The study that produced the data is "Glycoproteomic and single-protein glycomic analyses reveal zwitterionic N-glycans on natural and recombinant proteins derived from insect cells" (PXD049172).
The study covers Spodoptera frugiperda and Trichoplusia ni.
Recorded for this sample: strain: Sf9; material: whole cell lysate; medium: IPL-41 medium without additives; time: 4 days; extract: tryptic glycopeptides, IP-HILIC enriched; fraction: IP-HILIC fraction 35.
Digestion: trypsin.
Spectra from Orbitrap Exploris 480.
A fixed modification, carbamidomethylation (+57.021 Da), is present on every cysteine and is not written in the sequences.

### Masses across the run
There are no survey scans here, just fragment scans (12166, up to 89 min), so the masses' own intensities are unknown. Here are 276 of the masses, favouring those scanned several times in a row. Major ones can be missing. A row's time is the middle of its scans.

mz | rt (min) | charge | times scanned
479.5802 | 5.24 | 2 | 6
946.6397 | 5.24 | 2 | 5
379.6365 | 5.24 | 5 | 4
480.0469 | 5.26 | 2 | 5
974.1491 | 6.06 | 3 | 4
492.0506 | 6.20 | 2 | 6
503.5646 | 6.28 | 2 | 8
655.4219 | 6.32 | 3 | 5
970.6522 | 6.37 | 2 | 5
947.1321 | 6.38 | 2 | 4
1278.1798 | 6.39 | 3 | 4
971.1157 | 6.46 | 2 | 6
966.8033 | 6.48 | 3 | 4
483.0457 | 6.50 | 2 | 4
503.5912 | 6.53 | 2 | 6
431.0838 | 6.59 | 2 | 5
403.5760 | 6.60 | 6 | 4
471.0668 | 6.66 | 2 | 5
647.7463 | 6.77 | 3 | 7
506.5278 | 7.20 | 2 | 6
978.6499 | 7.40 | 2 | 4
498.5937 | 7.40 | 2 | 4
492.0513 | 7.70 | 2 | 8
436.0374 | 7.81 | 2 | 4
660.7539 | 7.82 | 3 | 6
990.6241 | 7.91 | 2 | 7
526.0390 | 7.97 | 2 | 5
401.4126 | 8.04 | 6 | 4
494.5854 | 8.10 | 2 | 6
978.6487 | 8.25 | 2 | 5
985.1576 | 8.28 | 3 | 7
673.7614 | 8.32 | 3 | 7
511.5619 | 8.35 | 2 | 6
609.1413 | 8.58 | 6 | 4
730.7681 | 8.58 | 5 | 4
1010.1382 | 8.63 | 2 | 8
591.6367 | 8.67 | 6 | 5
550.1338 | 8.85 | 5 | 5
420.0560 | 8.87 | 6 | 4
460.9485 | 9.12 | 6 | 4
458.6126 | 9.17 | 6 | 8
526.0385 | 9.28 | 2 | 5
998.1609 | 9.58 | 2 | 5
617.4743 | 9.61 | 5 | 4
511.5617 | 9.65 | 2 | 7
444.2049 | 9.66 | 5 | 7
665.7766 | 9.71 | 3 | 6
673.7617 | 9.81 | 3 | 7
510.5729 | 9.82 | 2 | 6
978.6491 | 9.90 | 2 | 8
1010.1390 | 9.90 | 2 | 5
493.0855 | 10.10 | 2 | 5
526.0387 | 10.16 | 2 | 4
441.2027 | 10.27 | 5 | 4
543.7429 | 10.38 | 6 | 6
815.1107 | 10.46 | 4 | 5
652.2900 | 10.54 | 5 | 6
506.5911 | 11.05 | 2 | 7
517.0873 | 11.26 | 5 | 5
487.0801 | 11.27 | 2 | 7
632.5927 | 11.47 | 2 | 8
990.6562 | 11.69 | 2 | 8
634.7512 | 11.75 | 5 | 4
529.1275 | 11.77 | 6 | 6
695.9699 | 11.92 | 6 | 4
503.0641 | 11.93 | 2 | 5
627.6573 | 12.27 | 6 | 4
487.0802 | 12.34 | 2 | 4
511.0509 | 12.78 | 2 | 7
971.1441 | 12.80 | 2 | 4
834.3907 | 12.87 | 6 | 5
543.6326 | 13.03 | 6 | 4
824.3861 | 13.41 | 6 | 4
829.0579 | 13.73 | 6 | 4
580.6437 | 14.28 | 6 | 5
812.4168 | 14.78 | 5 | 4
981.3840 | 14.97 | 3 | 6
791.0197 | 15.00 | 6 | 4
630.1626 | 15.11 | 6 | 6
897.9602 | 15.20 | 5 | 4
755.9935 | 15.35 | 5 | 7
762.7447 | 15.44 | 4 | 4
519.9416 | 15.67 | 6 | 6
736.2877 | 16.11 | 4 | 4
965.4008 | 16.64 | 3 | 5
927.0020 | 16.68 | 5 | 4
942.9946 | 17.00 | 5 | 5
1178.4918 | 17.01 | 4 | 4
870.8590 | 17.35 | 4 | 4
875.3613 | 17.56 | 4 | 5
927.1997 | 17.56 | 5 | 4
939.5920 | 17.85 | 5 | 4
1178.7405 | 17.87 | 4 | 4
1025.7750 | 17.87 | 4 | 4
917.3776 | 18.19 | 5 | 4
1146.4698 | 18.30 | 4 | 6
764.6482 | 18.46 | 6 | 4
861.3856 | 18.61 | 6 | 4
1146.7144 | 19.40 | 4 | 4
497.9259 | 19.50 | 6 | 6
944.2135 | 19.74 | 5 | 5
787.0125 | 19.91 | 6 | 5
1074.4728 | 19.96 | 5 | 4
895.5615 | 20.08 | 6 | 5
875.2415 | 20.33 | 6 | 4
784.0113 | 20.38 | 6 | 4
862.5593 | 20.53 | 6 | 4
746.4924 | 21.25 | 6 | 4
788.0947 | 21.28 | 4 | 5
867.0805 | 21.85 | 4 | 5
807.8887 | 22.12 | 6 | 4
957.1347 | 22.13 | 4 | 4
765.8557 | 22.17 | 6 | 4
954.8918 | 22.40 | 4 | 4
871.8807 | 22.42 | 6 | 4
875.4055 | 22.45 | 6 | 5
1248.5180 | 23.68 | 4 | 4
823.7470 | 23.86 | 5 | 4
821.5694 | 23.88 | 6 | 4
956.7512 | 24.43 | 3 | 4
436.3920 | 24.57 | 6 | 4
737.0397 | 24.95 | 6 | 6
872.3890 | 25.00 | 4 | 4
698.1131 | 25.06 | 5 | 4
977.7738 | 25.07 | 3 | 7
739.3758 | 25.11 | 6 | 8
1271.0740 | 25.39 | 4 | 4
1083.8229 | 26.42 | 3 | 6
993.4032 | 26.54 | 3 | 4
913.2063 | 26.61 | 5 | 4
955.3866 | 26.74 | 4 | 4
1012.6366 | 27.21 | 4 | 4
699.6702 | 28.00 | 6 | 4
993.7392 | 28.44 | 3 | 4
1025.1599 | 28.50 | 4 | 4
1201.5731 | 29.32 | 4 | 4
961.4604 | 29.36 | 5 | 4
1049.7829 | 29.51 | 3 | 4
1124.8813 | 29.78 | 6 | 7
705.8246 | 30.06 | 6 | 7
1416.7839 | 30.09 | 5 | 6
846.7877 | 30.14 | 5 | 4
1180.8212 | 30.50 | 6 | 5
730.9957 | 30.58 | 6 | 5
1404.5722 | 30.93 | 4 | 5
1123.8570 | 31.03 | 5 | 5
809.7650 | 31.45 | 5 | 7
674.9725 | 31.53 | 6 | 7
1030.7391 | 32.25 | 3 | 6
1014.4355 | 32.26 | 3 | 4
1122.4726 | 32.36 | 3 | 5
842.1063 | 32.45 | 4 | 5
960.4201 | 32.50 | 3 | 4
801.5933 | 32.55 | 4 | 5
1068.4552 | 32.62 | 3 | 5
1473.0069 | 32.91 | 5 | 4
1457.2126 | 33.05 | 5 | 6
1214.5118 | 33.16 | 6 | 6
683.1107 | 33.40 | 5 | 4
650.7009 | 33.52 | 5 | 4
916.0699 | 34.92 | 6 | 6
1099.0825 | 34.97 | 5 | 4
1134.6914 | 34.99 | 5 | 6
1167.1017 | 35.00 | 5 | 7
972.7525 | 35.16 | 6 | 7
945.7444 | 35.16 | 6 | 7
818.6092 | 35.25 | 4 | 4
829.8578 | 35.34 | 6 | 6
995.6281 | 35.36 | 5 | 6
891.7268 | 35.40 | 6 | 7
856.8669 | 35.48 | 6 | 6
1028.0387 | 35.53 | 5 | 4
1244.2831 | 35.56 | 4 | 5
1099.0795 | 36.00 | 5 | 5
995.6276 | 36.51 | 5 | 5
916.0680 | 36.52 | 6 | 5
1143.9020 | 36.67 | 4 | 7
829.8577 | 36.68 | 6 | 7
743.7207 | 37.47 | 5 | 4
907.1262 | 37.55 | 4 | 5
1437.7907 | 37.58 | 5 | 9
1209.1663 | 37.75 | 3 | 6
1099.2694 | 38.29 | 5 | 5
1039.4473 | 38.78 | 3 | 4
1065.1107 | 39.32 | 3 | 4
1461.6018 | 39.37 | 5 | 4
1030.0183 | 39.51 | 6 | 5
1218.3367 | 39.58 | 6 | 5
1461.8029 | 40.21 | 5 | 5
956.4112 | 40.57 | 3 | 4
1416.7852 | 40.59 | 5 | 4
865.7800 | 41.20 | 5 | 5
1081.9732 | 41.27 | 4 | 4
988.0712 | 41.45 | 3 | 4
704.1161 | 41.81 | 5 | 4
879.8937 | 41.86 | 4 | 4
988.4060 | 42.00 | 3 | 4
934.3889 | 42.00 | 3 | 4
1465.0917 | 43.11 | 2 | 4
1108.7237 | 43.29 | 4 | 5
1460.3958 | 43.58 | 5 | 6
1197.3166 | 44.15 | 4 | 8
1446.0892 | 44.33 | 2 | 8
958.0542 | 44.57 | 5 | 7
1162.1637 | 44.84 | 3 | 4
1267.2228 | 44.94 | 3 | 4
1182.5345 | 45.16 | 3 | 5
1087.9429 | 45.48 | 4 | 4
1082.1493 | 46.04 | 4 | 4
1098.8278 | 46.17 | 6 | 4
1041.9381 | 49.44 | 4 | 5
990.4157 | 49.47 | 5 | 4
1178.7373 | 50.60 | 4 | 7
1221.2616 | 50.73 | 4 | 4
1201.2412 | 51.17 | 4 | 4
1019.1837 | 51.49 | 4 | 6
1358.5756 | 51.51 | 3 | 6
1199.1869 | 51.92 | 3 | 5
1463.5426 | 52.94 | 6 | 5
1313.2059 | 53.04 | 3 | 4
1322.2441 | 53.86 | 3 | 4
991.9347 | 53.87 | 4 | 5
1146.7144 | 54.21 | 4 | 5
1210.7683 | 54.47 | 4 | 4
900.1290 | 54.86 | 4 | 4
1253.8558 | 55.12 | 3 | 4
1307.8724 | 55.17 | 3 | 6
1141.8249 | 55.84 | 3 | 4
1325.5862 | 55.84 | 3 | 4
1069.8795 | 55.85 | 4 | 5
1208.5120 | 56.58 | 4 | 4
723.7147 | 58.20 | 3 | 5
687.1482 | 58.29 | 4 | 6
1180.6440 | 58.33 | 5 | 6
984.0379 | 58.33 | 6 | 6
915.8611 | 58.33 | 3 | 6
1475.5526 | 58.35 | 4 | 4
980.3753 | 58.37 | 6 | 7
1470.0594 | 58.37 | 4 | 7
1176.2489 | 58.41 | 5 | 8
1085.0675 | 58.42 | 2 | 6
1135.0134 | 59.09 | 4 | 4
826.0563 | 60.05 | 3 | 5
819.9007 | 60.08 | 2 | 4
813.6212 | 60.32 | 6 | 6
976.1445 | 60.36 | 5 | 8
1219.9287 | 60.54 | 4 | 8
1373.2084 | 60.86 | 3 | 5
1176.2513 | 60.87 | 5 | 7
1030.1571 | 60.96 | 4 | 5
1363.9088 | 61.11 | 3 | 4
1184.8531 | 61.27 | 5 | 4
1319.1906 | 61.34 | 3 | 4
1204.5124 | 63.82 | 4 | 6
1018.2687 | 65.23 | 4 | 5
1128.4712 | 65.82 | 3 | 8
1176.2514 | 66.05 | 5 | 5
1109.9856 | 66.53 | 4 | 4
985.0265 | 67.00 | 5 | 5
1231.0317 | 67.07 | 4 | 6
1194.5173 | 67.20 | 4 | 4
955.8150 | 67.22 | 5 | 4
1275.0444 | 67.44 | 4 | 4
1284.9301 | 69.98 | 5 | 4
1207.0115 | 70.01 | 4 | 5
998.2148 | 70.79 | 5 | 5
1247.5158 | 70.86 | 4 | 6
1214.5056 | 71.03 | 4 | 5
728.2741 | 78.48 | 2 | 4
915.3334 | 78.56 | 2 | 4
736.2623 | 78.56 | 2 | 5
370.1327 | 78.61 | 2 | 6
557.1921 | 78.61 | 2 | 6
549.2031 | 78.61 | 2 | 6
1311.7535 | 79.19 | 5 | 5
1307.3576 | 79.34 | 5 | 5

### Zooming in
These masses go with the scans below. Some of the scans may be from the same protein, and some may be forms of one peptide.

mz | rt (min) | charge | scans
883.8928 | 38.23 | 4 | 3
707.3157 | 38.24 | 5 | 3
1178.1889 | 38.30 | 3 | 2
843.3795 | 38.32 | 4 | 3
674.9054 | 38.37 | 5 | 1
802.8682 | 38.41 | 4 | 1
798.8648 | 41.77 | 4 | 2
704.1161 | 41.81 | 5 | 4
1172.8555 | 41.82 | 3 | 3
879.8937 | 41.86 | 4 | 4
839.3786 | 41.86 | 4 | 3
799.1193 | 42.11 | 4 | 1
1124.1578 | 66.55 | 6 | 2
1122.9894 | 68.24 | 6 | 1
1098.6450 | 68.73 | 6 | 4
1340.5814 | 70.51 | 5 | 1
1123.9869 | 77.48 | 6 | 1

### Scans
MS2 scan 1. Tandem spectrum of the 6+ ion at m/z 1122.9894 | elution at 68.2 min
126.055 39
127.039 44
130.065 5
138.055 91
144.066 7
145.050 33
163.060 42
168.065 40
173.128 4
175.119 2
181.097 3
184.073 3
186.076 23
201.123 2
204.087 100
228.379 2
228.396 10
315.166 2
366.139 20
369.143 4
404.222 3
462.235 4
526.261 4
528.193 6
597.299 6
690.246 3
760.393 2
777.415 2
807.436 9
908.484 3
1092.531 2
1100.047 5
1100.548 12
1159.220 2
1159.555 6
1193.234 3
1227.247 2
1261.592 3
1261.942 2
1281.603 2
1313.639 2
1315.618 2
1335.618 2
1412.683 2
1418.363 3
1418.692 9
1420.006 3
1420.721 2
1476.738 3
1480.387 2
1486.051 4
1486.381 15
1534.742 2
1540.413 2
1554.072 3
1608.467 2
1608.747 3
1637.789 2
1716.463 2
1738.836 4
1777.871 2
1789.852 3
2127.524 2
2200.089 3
Interpreted peaks: no ion series assigned
Interpretation: unidentified

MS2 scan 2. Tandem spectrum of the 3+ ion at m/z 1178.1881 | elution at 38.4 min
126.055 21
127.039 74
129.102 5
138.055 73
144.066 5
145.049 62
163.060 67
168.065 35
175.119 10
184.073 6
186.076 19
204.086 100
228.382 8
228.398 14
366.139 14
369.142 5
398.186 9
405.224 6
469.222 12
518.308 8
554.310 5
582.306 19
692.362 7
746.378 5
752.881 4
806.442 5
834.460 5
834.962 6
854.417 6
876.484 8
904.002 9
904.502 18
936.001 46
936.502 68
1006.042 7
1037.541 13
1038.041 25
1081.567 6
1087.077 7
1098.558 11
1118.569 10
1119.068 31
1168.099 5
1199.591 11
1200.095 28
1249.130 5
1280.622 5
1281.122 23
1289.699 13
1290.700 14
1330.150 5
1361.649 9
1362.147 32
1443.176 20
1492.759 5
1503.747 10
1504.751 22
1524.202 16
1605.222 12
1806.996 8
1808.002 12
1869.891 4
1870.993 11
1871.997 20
Interpreted peaks:
175.119 → y1
398.186 → b3
469.222 → b4
582.306 → b5
405.224 → b4-CH4SO
518.308 → b5-CH4SO
554.310 → a5
138.055 → ox HexNAc fragment
144.066 → ox HexNAc fragment
168.065 → ox HexNAc-2H2O
186.076 → ox HexNAc-H2O
204.086 → ox HexNAc
366.139 → ox HexHexNAc
834.460 → Y0^2
936.001 → Y1^2
1037.541 → Y2^2
1118.569 → Y3^2
1199.591 → Y4^2
1280.622 → Y5^2
1870.993 → Y1
834.962 → Y0^2 isotope
936.502 → Y1^2 isotope
1038.041 → Y2^2 isotope
1200.095 → Y4^2 isotope
1871.997 → Y1 isotope
Interpretation: M[Oxidation]LHALPHIN[Glycan:HexNAc2Hex9]VTLHR, 90%

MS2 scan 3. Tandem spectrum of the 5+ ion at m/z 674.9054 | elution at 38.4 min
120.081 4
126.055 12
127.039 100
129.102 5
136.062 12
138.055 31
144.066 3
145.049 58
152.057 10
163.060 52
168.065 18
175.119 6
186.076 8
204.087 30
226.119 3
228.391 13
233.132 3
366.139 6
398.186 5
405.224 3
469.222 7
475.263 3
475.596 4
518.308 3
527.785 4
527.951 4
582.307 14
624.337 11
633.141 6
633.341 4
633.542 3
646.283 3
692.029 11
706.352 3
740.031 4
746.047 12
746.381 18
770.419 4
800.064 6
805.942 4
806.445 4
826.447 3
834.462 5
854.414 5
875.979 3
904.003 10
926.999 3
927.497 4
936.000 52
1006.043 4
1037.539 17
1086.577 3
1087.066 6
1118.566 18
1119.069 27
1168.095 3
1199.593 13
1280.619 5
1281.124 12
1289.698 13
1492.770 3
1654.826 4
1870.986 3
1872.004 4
Interpreted peaks:
175.119 → y1
398.186 → b3
469.222 → b4
582.307 → b5
405.224 → b4-CH4SO
518.308 → b5-CH4SO
233.132 → a2
138.055 → ox HexNAc fragment
144.066 → ox HexNAc fragment
168.065 → ox HexNAc-2H2O
186.076 → ox HexNAc-H2O
204.087 → ox HexNAc
366.139 → ox HexHexNAc
624.337 → Y1^3
692.029 → Y2^3
746.047 → Y3^3
800.064 → Y4^3
834.462 → Y0^2
936.000 → Y1^2
1037.539 → Y2^2
1118.566 → Y3^2
1199.593 → Y4^2
1280.619 → Y5^2
1870.986 → Y1
746.381 → Y3^3 isotope
1119.069 → Y3^2 isotope
1281.124 → Y5^2 isotope
1872.004 → Y1 isotope
Interpretation: M[Oxidation]LHALPHIN[Glycan:HexNAc2Hex8]VTLHR, 90%

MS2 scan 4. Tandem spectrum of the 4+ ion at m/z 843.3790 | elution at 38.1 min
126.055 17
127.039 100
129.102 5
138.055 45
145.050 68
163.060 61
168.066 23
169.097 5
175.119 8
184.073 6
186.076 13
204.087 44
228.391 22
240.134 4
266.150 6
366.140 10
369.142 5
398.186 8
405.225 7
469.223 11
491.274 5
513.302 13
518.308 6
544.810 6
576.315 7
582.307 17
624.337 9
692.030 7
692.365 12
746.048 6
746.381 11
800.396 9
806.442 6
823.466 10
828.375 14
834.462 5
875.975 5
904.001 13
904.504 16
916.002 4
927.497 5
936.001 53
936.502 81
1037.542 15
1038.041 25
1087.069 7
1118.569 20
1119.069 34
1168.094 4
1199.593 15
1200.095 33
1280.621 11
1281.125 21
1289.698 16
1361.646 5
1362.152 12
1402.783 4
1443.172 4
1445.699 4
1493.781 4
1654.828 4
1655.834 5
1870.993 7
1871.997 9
Interpreted peaks:
175.119 → y1
398.186 → b3
469.223 → b4
582.307 → b5
405.225 → b4-CH4SO
518.308 → b5-CH4SO
138.055 → ox HexNAc fragment
168.066 → ox HexNAc-2H2O
186.076 → ox HexNAc-H2O
204.087 → ox HexNAc
366.140 → ox HexHexNAc
624.337 → Y1^3
692.030 → Y2^3
746.048 → Y3^3
834.462 → Y0^2
936.001 → Y1^2
1037.542 → Y2^2
1118.569 → Y3^2
1199.593 → Y4^2
1280.621 → Y5^2
1870.993 → Y1
692.365 → Y2^3 isotope
746.381 → Y3^3 isotope
936.502 → Y1^2 isotope
1038.041 → Y2^2 isotope
1119.069 → Y3^2 isotope
1200.095 → Y4^2 isotope
1281.125 → Y5^2 isotope
1871.997 → Y1 isotope
Interpretation: M[Oxidation]LHALPHIN[Glycan:HexNAc2Hex8]VTLHR, 90%

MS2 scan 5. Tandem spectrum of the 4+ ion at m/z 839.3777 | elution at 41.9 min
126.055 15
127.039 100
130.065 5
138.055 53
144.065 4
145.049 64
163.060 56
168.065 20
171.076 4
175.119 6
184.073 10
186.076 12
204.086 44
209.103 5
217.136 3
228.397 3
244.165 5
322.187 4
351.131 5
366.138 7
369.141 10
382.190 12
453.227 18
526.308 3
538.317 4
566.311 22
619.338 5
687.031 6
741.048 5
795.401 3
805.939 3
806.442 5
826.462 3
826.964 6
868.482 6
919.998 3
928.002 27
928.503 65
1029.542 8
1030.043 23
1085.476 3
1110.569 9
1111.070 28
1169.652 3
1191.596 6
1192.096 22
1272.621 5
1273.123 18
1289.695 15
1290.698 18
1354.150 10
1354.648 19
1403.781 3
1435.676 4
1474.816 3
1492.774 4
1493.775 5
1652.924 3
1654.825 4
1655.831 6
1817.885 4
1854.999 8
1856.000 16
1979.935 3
Interpreted peaks:
175.119 → y1
526.308 → y4
382.190 → b3
453.227 → b4
566.311 → b5
217.136 → a2
538.317 → a5
138.055 → ox HexNAc fragment
144.065 → ox HexNAc fragment
168.065 → ox HexNAc-2H2O
186.076 → ox HexNAc-H2O
204.086 → ox HexNAc
366.138 → ox HexHexNAc
826.462 → Y0^2
928.002 → Y1^2
1029.542 → Y2^2
1110.569 → Y3^2
1191.596 → Y4^2
1272.621 → Y5^2
1854.999 → Y1
322.187 → LHA internal
826.964 → Y0^2 isotope
1856.000 → Y1 isotope
Interpretation: MLHALPHIN[Glycan:HexNAc2Hex8]VTLHR, 90%

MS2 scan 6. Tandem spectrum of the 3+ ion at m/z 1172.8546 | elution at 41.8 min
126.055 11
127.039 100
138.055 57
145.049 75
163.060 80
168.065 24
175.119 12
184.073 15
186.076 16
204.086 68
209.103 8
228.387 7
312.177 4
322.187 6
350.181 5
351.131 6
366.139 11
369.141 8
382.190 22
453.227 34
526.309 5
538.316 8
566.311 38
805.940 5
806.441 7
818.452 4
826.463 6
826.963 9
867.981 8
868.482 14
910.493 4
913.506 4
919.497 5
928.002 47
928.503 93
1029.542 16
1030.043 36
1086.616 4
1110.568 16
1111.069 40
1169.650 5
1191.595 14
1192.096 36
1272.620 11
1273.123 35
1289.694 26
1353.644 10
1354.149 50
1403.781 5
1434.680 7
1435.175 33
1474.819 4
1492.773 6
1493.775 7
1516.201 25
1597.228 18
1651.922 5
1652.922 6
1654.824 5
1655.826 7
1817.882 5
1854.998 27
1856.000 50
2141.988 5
Interpreted peaks:
175.119 → y1
312.177 → y2
526.309 → y4
1086.616 → y9
382.190 → b3
453.227 → b4
566.311 → b5
913.506 → b8
538.316 → a5
138.055 → ox HexNAc fragment
168.065 → ox HexNAc-2H2O
186.076 → ox HexNAc-H2O
204.086 → ox HexNAc
366.139 → ox HexHexNAc
826.463 → Y0^2
928.002 → Y1^2
1029.542 → Y2^2
1110.568 → Y3^2
1191.595 → Y4^2
1272.620 → Y5^2
1651.922 → Y0
1854.998 → Y1
322.187 → LHA internal
826.963 → Y0^2 isotope
928.503 → Y1^2 isotope
1030.043 → Y2^2 isotope
1111.069 → Y3^2 isotope
1192.096 → Y4^2 isotope
1652.922 → Y0 isotope
1856.000 → Y1 isotope
Interpretation: MLHALPHIN[Glycan:HexNAc2Hex9]VTLHR, 90%

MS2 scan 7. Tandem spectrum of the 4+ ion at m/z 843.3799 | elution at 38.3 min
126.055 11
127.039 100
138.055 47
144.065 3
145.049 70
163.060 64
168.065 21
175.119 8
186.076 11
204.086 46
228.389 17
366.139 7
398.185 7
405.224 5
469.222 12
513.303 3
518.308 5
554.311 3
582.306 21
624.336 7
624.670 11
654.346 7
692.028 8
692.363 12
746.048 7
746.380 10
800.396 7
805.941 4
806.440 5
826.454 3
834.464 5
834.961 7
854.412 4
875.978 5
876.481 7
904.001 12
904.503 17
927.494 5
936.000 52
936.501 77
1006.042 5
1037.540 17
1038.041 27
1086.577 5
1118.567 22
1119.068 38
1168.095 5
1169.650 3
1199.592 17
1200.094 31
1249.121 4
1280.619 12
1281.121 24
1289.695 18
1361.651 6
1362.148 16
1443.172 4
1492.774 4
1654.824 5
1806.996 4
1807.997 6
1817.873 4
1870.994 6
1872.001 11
Interpreted peaks:
175.119 → y1
398.185 → b3
469.222 → b4
582.306 → b5
405.224 → b4-CH4SO
518.308 → b5-CH4SO
554.311 → a5
138.055 → ox HexNAc fragment
144.065 → ox HexNAc fragment
168.065 → ox HexNAc-2H2O
186.076 → ox HexNAc-H2O
204.086 → ox HexNAc
366.139 → ox HexHexNAc
624.336 → Y1^3
692.028 → Y2^3
746.048 → Y3^3
834.464 → Y0^2
936.000 → Y1^2
1037.540 → Y2^2
1118.567 → Y3^2
1199.592 → Y4^2
1280.619 → Y5^2
1870.994 → Y1
624.670 → Y1^3 isotope
692.363 → Y2^3 isotope
746.380 → Y3^3 isotope
834.961 → Y0^2 isotope
936.501 → Y1^2 isotope
1038.041 → Y2^2 isotope
1119.068 → Y3^2 isotope
1200.094 → Y4^2 isotope
1281.121 → Y5^2 isotope
1872.001 → Y1 isotope
Interpretation: M[Oxidation]LHALPHIN[Glycan:HexNAc2Hex8]VTLHR, 90%

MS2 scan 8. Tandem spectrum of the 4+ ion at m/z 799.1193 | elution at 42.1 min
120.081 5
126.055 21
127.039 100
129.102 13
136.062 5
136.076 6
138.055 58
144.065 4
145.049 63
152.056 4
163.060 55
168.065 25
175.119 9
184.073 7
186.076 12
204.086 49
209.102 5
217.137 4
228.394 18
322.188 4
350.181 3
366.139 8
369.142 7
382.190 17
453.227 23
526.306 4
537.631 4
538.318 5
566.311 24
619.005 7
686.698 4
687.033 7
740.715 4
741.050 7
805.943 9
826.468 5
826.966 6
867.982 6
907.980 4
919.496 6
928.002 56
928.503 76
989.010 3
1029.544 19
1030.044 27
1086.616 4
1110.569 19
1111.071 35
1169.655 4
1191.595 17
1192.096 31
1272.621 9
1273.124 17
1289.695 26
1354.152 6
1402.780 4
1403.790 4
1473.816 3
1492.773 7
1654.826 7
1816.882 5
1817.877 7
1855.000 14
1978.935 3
Interpreted peaks:
175.119 → y1
526.306 → y4
1086.616 → y9
382.190 → b3
453.227 → b4
566.311 → b5
217.137 → a2
538.318 → a5
138.055 → ox HexNAc fragment
144.065 → ox HexNAc fragment
168.065 → ox HexNAc-2H2O
186.076 → ox HexNAc-H2O
204.086 → ox HexNAc
366.139 → ox HexHexNAc
619.005 → Y1^3
686.698 → Y2^3
740.715 → Y3^3
826.468 → Y0^2
928.002 → Y1^2
1029.544 → Y2^2
1110.569 → Y3^2
1191.595 → Y4^2
1272.621 → Y5^2
1855.000 → Y1
322.188 → LHA internal
687.033 → Y2^3 isotope
741.050 → Y3^3 isotope
826.966 → Y0^2 isotope
928.503 → Y1^2 isotope
1030.044 → Y2^2 isotope
1111.071 → Y3^2 isotope
1192.096 → Y4^2 isotope
1273.124 → Y5^2 isotope
Interpretation: MLHALPHIN[Glycan:HexNAc2Hex7]VTLHR at M+1, 90%

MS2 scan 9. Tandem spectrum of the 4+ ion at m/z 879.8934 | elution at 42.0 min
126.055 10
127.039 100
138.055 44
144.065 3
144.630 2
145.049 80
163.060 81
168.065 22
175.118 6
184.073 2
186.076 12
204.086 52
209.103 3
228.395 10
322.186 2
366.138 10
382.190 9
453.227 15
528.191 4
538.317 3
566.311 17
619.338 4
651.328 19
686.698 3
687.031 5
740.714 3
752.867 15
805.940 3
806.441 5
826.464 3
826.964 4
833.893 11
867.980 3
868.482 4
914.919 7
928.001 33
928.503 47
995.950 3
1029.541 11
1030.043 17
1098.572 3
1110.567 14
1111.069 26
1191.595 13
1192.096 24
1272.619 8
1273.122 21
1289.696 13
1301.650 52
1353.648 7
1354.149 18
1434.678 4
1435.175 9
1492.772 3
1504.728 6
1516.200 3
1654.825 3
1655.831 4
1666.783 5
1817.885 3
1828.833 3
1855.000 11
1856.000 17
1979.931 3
Interpreted peaks:
175.118 → y1
382.190 → b3
453.227 → b4
566.311 → b5
538.317 → a5
138.055 → ox HexNAc fragment
144.065 → ox HexNAc fragment
168.065 → ox HexNAc-2H2O
186.076 → ox HexNAc-H2O
204.086 → ox HexNAc
366.138 → ox HexHexNAc
528.191 → ox Hex2HexNAc
686.698 → Y2^3
740.714 → Y3^3
826.464 → Y0^2
928.001 → Y1^2
1029.541 → Y2^2
1110.567 → Y3^2
1191.595 → Y4^2
1272.619 → Y5^2
1855.000 → Y1
322.186 → LHA internal
687.031 → Y2^3 isotope
826.964 → Y0^2 isotope
928.503 → Y1^2 isotope
1030.043 → Y2^2 isotope
1111.069 → Y3^2 isotope
1192.096 → Y4^2 isotope
1273.122 → Y5^2 isotope
1856.000 → Y1 isotope
Interpretation: MLHALPHIN[Glycan:HexNAc2Hex9]VTLHR, 90%

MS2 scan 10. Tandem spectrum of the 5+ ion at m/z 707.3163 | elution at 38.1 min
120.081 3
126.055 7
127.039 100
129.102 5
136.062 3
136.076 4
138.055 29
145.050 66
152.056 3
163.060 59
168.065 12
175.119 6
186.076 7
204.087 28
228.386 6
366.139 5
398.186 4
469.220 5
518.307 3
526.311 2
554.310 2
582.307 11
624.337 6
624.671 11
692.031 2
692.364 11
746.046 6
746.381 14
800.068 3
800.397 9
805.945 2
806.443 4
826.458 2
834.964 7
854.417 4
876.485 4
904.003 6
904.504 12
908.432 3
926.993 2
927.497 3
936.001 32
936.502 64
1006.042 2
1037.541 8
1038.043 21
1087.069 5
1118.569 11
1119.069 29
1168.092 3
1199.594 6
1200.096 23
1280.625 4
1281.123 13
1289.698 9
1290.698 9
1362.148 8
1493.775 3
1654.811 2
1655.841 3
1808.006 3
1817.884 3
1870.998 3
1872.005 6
Interpreted peaks:
175.119 → y1
526.311 → y4
398.186 → b3
469.220 → b4
582.307 → b5
518.307 → b5-CH4SO
554.310 → a5
138.055 → ox HexNAc fragment
168.065 → ox HexNAc-2H2O
186.076 → ox HexNAc-H2O
204.087 → ox HexNAc
366.139 → ox HexHexNAc
624.337 → Y1^3
692.031 → Y2^3
746.046 → Y3^3
800.068 → Y4^3
936.001 → Y1^2
1037.541 → Y2^2
1118.569 → Y3^2
1199.594 → Y4^2
1280.625 → Y5^2
1870.998 → Y1
624.671 → Y1^3 isotope
746.381 → Y3^3 isotope
936.502 → Y1^2 isotope
1119.069 → Y3^2 isotope
1872.005 → Y1 isotope
Interpretation: M[Oxidation]LHALPHIN[Glycan:HexNAc2Hex9]VTLHR, 90%

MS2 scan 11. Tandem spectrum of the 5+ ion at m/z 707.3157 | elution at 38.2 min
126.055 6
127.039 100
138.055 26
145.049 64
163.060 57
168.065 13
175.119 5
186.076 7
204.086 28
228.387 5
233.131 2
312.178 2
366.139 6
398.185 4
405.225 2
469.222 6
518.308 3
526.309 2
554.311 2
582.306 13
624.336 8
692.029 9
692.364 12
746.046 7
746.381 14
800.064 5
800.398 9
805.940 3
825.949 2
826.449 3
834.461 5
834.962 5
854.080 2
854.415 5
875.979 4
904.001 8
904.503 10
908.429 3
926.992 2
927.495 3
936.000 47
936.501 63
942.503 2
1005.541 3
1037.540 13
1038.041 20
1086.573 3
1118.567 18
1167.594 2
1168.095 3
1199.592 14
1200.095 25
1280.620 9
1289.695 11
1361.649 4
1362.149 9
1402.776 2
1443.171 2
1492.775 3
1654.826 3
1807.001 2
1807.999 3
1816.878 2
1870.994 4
Interpreted peaks:
175.119 → y1
312.178 → y2
526.309 → y4
398.185 → b3
469.222 → b4
582.306 → b5
405.225 → b4-CH4SO
518.308 → b5-CH4SO
233.131 → a2
554.311 → a5
138.055 → ox HexNAc fragment
168.065 → ox HexNAc-2H2O
186.076 → ox HexNAc-H2O
204.086 → ox HexNAc
366.139 → ox HexHexNAc
624.336 → Y1^3
692.029 → Y2^3
746.046 → Y3^3
800.064 → Y4^3
834.461 → Y0^2
854.080 → Y5^3
936.000 → Y1^2
1037.540 → Y2^2
1118.567 → Y3^2
1199.592 → Y4^2
1280.620 → Y5^2
1870.994 → Y1
692.364 → Y2^3 isotope
746.381 → Y3^3 isotope
800.398 → Y4^3 isotope
834.962 → Y0^2 isotope
854.415 → Y5^3 isotope
936.501 → Y1^2 isotope
1038.041 → Y2^2 isotope
1200.095 → Y4^2 isotope
Interpretation: M[Oxidation]LHALPHIN[Glycan:HexNAc2Hex9]VTLHR, 90%

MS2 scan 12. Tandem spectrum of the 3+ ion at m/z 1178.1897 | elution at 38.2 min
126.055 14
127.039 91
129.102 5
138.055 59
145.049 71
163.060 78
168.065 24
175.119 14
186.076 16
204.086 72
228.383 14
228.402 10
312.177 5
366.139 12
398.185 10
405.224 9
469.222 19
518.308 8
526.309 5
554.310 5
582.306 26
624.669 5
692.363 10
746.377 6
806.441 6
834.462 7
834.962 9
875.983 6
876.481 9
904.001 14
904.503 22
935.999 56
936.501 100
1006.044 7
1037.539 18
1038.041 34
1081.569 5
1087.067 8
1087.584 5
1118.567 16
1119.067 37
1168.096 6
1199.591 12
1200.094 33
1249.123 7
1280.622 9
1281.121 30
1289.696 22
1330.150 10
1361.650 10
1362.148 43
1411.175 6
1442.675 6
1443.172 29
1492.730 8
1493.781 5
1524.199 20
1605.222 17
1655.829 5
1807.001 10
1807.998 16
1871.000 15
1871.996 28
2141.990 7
Interpreted peaks:
175.119 → y1
312.177 → y2
526.309 → y4
398.185 → b3
469.222 → b4
582.306 → b5
405.224 → b4-CH4SO
518.308 → b5-CH4SO
554.310 → a5
138.055 → ox HexNAc fragment
168.065 → ox HexNAc-2H2O
186.076 → ox HexNAc-H2O
204.086 → ox HexNAc
366.139 → ox HexHexNAc
834.462 → Y0^2
935.999 → Y1^2
1037.539 → Y2^2
1118.567 → Y3^2
1199.591 → Y4^2
1280.622 → Y5^2
1871.000 → Y1
834.962 → Y0^2 isotope
936.501 → Y1^2 isotope
1038.041 → Y2^2 isotope
1119.067 → Y3^2 isotope
1200.094 → Y4^2 isotope
1871.996 → Y1 isotope
Interpretation: M[Oxidation]LHALPHIN[Glycan:HexNAc2Hex9]VTLHR, 90%

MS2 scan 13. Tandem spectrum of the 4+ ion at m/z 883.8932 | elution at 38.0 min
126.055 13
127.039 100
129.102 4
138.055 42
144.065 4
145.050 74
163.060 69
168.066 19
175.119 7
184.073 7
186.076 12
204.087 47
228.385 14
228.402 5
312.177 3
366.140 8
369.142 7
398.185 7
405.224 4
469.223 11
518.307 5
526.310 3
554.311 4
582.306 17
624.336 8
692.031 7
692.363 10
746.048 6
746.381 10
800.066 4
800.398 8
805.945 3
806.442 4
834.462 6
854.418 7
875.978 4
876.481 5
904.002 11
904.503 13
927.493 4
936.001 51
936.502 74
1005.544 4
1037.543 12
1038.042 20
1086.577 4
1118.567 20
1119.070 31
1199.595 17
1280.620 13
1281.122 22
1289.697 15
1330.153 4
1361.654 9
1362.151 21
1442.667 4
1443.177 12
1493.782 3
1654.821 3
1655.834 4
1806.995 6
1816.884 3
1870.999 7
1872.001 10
Interpreted peaks:
175.119 → y1
312.177 → y2
526.310 → y4
398.185 → b3
469.223 → b4
582.306 → b5
405.224 → b4-CH4SO
518.307 → b5-CH4SO
554.311 → a5
138.055 → ox HexNAc fragment
144.065 → ox HexNAc fragment
168.066 → ox HexNAc-2H2O
186.076 → ox HexNAc-H2O
204.087 → ox HexNAc
366.140 → ox HexHexNAc
624.336 → Y1^3
692.031 → Y2^3
746.048 → Y3^3
800.066 → Y4^3
834.462 → Y0^2
936.001 → Y1^2
1037.543 → Y2^2
1118.567 → Y3^2
1199.595 → Y4^2
1280.620 → Y5^2
1870.999 → Y1
692.363 → Y2^3 isotope
746.381 → Y3^3 isotope
800.398 → Y4^3 isotope
936.502 → Y1^2 isotope
1038.042 → Y2^2 isotope
1119.070 → Y3^2 isotope
1281.122 → Y5^2 isotope
1872.001 → Y1 isotope
Interpretation: M[Oxidation]LHALPHIN[Glycan:HexNAc2Hex9]VTLHR, 90%

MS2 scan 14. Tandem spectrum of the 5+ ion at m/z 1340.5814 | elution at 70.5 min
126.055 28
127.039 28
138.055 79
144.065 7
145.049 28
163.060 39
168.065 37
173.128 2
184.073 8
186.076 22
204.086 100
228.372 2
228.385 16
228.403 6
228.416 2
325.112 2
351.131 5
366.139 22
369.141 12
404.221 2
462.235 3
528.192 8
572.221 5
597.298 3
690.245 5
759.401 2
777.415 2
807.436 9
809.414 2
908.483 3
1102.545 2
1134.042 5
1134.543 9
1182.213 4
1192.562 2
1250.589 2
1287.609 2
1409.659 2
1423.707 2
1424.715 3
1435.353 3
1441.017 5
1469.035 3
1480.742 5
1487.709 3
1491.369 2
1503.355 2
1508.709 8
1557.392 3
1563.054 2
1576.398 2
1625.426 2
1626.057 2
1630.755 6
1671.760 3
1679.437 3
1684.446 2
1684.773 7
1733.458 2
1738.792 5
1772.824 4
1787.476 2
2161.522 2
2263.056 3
Interpreted peaks: no ion series assigned
Interpretation: unknown

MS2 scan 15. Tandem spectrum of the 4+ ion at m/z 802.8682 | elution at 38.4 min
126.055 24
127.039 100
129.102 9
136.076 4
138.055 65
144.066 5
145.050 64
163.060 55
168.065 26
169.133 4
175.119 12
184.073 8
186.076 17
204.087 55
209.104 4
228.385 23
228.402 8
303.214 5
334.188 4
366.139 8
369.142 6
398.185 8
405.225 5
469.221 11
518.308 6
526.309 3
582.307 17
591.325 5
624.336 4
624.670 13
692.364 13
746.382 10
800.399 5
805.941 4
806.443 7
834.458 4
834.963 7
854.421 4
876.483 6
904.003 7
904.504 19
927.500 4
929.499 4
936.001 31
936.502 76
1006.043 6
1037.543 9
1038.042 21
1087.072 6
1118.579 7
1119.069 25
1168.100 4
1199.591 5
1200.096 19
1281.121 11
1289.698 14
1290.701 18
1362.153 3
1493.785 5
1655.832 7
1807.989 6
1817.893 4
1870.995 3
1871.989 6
Interpreted peaks:
175.119 → y1
526.309 → y4
398.185 → b3
469.221 → b4
582.307 → b5
929.499 → b8
334.188 → b3-CH4SO
405.225 → b4-CH4SO
518.308 → b5-CH4SO
138.055 → ox HexNAc fragment
144.066 → ox HexNAc fragment
168.065 → ox HexNAc-2H2O
186.076 → ox HexNAc-H2O
204.087 → ox HexNAc
366.139 → ox HexHexNAc
624.336 → Y1^3
834.458 → Y0^2
936.001 → Y1^2
1037.543 → Y2^2
1199.591 → Y4^2
1870.995 → Y1
834.963 → Y0^2 isotope
1038.042 → Y2^2 isotope
1871.989 → Y1 isotope
Interpretation: M[Oxidation]LHALPHIN[Glycan:HexNAc2Hex7]VTLHR, 90%

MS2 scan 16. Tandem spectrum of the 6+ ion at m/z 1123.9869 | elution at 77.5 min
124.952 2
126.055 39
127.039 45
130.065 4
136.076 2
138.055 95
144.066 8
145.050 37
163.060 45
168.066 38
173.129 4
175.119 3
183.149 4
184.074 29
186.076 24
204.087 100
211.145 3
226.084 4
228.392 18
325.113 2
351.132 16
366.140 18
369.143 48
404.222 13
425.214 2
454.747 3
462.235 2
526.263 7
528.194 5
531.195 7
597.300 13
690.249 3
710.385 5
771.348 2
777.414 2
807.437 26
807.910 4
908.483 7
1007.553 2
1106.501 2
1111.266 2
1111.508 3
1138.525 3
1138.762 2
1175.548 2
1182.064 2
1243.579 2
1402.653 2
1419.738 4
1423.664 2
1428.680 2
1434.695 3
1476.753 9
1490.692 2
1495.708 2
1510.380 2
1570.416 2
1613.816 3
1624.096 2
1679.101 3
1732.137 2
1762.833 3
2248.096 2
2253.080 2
Interpreted peaks: no ion series assigned
Interpretation: unidentified

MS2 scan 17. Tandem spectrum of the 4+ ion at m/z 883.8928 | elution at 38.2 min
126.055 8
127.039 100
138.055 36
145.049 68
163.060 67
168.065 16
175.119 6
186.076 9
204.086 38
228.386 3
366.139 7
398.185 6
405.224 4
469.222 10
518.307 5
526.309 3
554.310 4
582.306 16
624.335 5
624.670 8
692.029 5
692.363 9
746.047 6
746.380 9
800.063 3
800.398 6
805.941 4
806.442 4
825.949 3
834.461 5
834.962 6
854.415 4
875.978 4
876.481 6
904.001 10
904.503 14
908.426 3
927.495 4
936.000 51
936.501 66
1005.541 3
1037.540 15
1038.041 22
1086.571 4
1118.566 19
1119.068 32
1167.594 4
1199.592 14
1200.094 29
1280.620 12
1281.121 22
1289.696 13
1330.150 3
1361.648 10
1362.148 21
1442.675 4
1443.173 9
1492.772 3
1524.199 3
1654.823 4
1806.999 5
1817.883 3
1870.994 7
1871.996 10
Interpreted peaks:
175.119 → y1
526.309 → y4
398.185 → b3
469.222 → b4
582.306 → b5
405.224 → b4-CH4SO
518.307 → b5-CH4SO
554.310 → a5
138.055 → ox HexNAc fragment
168.065 → ox HexNAc-2H2O
186.076 → ox HexNAc-H2O
204.086 → ox HexNAc
366.139 → ox HexHexNAc
624.335 → Y1^3
692.029 → Y2^3
746.047 → Y3^3
800.063 → Y4^3
834.461 → Y0^2
936.000 → Y1^2
1037.540 → Y2^2
1118.566 → Y3^2
1199.592 → Y4^2
1280.620 → Y5^2
1870.994 → Y1
624.670 → Y1^3 isotope
692.363 → Y2^3 isotope
746.380 → Y3^3 isotope
800.398 → Y4^3 isotope
834.962 → Y0^2 isotope
936.501 → Y1^2 isotope
1038.041 → Y2^2 isotope
1119.068 → Y3^2 isotope
1200.094 → Y4^2 isotope
1281.121 → Y5^2 isotope
1871.996 → Y1 isotope
Interpretation: M[Oxidation]LHALPHIN[Glycan:HexNAc2Hex9]VTLHR, 90%

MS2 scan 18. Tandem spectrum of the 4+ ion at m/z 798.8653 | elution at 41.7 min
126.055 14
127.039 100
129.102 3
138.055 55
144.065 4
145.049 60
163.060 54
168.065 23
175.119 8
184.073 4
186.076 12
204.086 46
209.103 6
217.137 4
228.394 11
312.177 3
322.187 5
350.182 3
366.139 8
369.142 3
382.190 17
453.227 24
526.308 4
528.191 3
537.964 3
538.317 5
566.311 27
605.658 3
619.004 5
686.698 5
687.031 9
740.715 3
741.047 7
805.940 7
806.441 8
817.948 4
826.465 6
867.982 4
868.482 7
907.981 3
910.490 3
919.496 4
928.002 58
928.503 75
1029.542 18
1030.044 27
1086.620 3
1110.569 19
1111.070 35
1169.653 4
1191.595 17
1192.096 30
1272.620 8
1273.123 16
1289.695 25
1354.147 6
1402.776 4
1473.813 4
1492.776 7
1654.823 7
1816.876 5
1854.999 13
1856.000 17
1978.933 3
Interpreted peaks:
175.119 → y1
312.177 → y2
526.308 → y4
1086.620 → y9
382.190 → b3
453.227 → b4
566.311 → b5
217.137 → a2
538.317 → a5
138.055 → ox HexNAc fragment
144.065 → ox HexNAc fragment
168.065 → ox HexNAc-2H2O
186.076 → ox HexNAc-H2O
204.086 → ox HexNAc
366.139 → ox HexHexNAc
528.191 → ox Hex2HexNAc
619.004 → Y1^3
686.698 → Y2^3
740.715 → Y3^3
826.465 → Y0^2
928.002 → Y1^2
1029.542 → Y2^2
1110.569 → Y3^2
1191.595 → Y4^2
1272.620 → Y5^2
1854.999 → Y1
322.187 → LHA internal
687.031 → Y2^3 isotope
741.047 → Y3^3 isotope
928.503 → Y1^2 isotope
1030.044 → Y2^2 isotope
1111.070 → Y3^2 isotope
1192.096 → Y4^2 isotope
1273.123 → Y5^2 isotope
1856.000 → Y1 isotope
Interpretation: MLHALPHIN[Glycan:HexNAc2Hex7]VTLHR, 90%

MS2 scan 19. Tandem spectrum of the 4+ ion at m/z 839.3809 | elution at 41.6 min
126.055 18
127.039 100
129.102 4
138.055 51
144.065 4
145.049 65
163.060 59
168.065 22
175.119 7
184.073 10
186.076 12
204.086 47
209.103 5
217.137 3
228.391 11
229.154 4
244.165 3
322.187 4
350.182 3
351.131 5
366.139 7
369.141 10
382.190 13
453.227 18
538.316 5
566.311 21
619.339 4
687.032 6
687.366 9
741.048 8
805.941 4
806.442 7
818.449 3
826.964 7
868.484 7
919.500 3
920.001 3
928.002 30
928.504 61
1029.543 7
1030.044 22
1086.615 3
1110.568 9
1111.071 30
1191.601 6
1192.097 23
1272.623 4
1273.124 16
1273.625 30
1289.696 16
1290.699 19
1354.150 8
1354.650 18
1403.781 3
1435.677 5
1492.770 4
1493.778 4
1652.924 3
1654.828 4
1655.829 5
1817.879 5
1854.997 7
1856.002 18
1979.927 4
Interpreted peaks:
175.119 → y1
1086.615 → y9
382.190 → b3
453.227 → b4
566.311 → b5
217.137 → a2
538.316 → a5
138.055 → ox HexNAc fragment
144.065 → ox HexNAc fragment
168.065 → ox HexNAc-2H2O
186.076 → ox HexNAc-H2O
204.086 → ox HexNAc
366.139 → ox HexHexNAc
928.002 → Y1^2
1029.543 → Y2^2
1110.568 → Y3^2
1191.601 → Y4^2
1272.623 → Y5^2
1854.997 → Y1
322.187 → LHA internal
928.504 → Y1^2 isotope
Interpretation: MLHALPHIN[Glycan:HexNAc2Hex8]VTLHR, 90%

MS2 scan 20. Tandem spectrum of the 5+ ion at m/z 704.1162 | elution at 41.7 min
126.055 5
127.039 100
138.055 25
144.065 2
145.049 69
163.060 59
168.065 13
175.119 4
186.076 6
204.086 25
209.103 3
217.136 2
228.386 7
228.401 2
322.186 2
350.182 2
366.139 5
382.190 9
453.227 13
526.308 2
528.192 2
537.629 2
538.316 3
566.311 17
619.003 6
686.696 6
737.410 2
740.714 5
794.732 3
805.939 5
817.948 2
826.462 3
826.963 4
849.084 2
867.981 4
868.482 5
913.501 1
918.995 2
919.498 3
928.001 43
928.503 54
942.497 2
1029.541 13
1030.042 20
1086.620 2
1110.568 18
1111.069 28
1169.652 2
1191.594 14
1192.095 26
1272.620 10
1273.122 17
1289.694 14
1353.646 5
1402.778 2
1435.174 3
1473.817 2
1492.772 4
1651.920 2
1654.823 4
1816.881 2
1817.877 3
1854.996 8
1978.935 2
Interpreted peaks:
175.119 → y1
526.308 → y4
1086.620 → y9
382.190 → b3
453.227 → b4
566.311 → b5
913.501 → b8
217.136 → a2
538.316 → a5
138.055 → ox HexNAc fragment
144.065 → ox HexNAc fragment
168.065 → ox HexNAc-2H2O
186.076 → ox HexNAc-H2O
204.086 → ox HexNAc
366.139 → ox HexHexNAc
528.192 → ox Hex2HexNAc
619.003 → Y1^3
686.696 → Y2^3
740.714 → Y3^3
794.732 → Y4^3
826.462 → Y0^2
928.001 → Y1^2
1029.541 → Y2^2
1110.568 → Y3^2
1191.594 → Y4^2
1272.620 → Y5^2
1651.920 → Y0
1854.996 → Y1
322.186 → LHA internal
826.963 → Y0^2 isotope
928.503 → Y1^2 isotope
1030.042 → Y2^2 isotope
1111.069 → Y3^2 isotope
1192.095 → Y4^2 isotope
1273.122 → Y5^2 isotope
Interpretation: MLHALPHIN[Glycan:HexNAc2Hex9]VTLHR, 90%

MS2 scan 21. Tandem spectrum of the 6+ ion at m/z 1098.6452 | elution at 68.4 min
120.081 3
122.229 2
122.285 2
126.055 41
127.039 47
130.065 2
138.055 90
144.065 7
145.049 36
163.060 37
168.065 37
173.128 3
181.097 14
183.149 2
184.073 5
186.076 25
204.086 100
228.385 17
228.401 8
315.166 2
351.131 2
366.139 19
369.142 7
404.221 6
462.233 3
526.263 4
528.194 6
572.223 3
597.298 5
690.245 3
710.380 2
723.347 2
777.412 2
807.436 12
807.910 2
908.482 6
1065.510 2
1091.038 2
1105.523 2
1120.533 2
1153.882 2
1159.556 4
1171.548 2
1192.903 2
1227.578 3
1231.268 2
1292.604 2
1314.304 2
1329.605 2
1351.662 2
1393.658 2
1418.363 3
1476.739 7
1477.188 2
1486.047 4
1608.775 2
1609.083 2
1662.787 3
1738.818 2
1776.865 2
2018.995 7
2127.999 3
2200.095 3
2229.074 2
Interpreted peaks: no ion series assigned
Interpretation: none found

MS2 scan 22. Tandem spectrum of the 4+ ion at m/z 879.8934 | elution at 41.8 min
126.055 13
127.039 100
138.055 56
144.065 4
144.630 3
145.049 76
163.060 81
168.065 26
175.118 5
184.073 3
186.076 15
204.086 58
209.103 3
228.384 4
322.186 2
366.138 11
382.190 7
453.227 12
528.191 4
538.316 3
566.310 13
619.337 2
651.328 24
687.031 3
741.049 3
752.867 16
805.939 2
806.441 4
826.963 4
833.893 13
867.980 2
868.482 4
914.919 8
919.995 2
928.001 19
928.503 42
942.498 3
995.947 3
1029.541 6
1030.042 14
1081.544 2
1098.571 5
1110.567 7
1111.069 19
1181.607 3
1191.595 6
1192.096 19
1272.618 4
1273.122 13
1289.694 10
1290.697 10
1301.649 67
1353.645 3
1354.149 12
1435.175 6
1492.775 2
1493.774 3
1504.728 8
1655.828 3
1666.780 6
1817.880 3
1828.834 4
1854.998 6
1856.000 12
Interpreted peaks:
175.118 → y1
382.190 → b3
453.227 → b4
566.310 → b5
538.316 → a5
138.055 → ox HexNAc fragment
144.065 → ox HexNAc fragment
168.065 → ox HexNAc-2H2O
186.076 → ox HexNAc-H2O
204.086 → ox HexNAc
366.138 → ox HexHexNAc
528.191 → ox Hex2HexNAc
928.001 → Y1^2
1029.541 → Y2^2
1110.567 → Y3^2
1191.595 → Y4^2
1272.618 → Y5^2
1854.998 → Y1
322.186 → LHA internal
928.503 → Y1^2 isotope
1030.042 → Y2^2 isotope
1856.000 → Y1 isotope
Interpretation: MLHALPHIN[Glycan:HexNAc2Hex9]VTLHR, 90%

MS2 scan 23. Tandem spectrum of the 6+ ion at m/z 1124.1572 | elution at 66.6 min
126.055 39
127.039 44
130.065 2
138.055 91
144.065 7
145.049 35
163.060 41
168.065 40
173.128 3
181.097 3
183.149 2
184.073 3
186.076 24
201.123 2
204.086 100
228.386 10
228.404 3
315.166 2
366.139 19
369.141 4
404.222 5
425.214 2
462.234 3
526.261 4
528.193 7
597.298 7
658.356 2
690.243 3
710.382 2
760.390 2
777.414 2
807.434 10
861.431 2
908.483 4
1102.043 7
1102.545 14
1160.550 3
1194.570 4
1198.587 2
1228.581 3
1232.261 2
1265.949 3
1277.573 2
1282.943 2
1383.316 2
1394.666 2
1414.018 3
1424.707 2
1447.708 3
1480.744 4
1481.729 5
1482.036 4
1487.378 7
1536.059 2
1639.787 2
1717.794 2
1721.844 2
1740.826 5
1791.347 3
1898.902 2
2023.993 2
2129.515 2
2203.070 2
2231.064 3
Interpreted peaks: no ion series assigned
Interpretation: unidentified

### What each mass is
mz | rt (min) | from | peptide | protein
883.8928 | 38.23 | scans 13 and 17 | M[Oxidation]LHALPHIN[Glycan:HexNAc2Hex9]VTLHR | Protein tweety homolog (A0A9R0F688)
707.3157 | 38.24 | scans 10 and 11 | M[Oxidation]LHALPHIN[Glycan:HexNAc2Hex9]VTLHR | Protein tweety homolog (A0A9R0F688)
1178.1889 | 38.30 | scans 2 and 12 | M[Oxidation]LHALPHIN[Glycan:HexNAc2Hex9]VTLHR | Protein tweety homolog (A0A9R0F688)
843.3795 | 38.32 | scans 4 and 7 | M[Oxidation]LHALPHIN[Glycan:HexNAc2Hex8]VTLHR | Protein tweety homolog (A0A9R0F688)
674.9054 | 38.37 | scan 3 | M[Oxidation]LHALPHIN[Glycan:HexNAc2Hex8]VTLHR | Protein tweety homolog (A0A9R0F688)
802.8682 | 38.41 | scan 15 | M[Oxidation]LHALPHIN[Glycan:HexNAc2Hex7]VTLHR | Protein tweety homolog (A0A9R0F688)
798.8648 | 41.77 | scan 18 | MLHALPHIN[Glycan:HexNAc2Hex7]VTLHR | Protein tweety homolog (A0A9R0F688)
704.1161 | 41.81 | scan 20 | MLHALPHIN[Glycan:HexNAc2Hex9]VTLHR | Protein tweety homolog (A0A9R0F688)
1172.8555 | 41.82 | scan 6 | MLHALPHIN[Glycan:HexNAc2Hex9]VTLHR | Protein tweety homolog (A0A9R0F688)
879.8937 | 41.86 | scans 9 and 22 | MLHALPHIN[Glycan:HexNAc2Hex9]VTLHR | Protein tweety homolog (A0A9R0F688)
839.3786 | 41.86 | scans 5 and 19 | MLHALPHIN[Glycan:HexNAc2Hex8]VTLHR | Protein tweety homolog (A0A9R0F688)
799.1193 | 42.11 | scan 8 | MLHALPHIN[Glycan:HexNAc2Hex7]VTLHR at M+1 | Protein tweety homolog (A0A9R0F688)
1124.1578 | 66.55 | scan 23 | unknown | -
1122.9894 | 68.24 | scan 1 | unknown | -
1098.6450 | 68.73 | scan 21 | unknown | -
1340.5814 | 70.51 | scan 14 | unknown | -
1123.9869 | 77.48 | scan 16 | unknown | -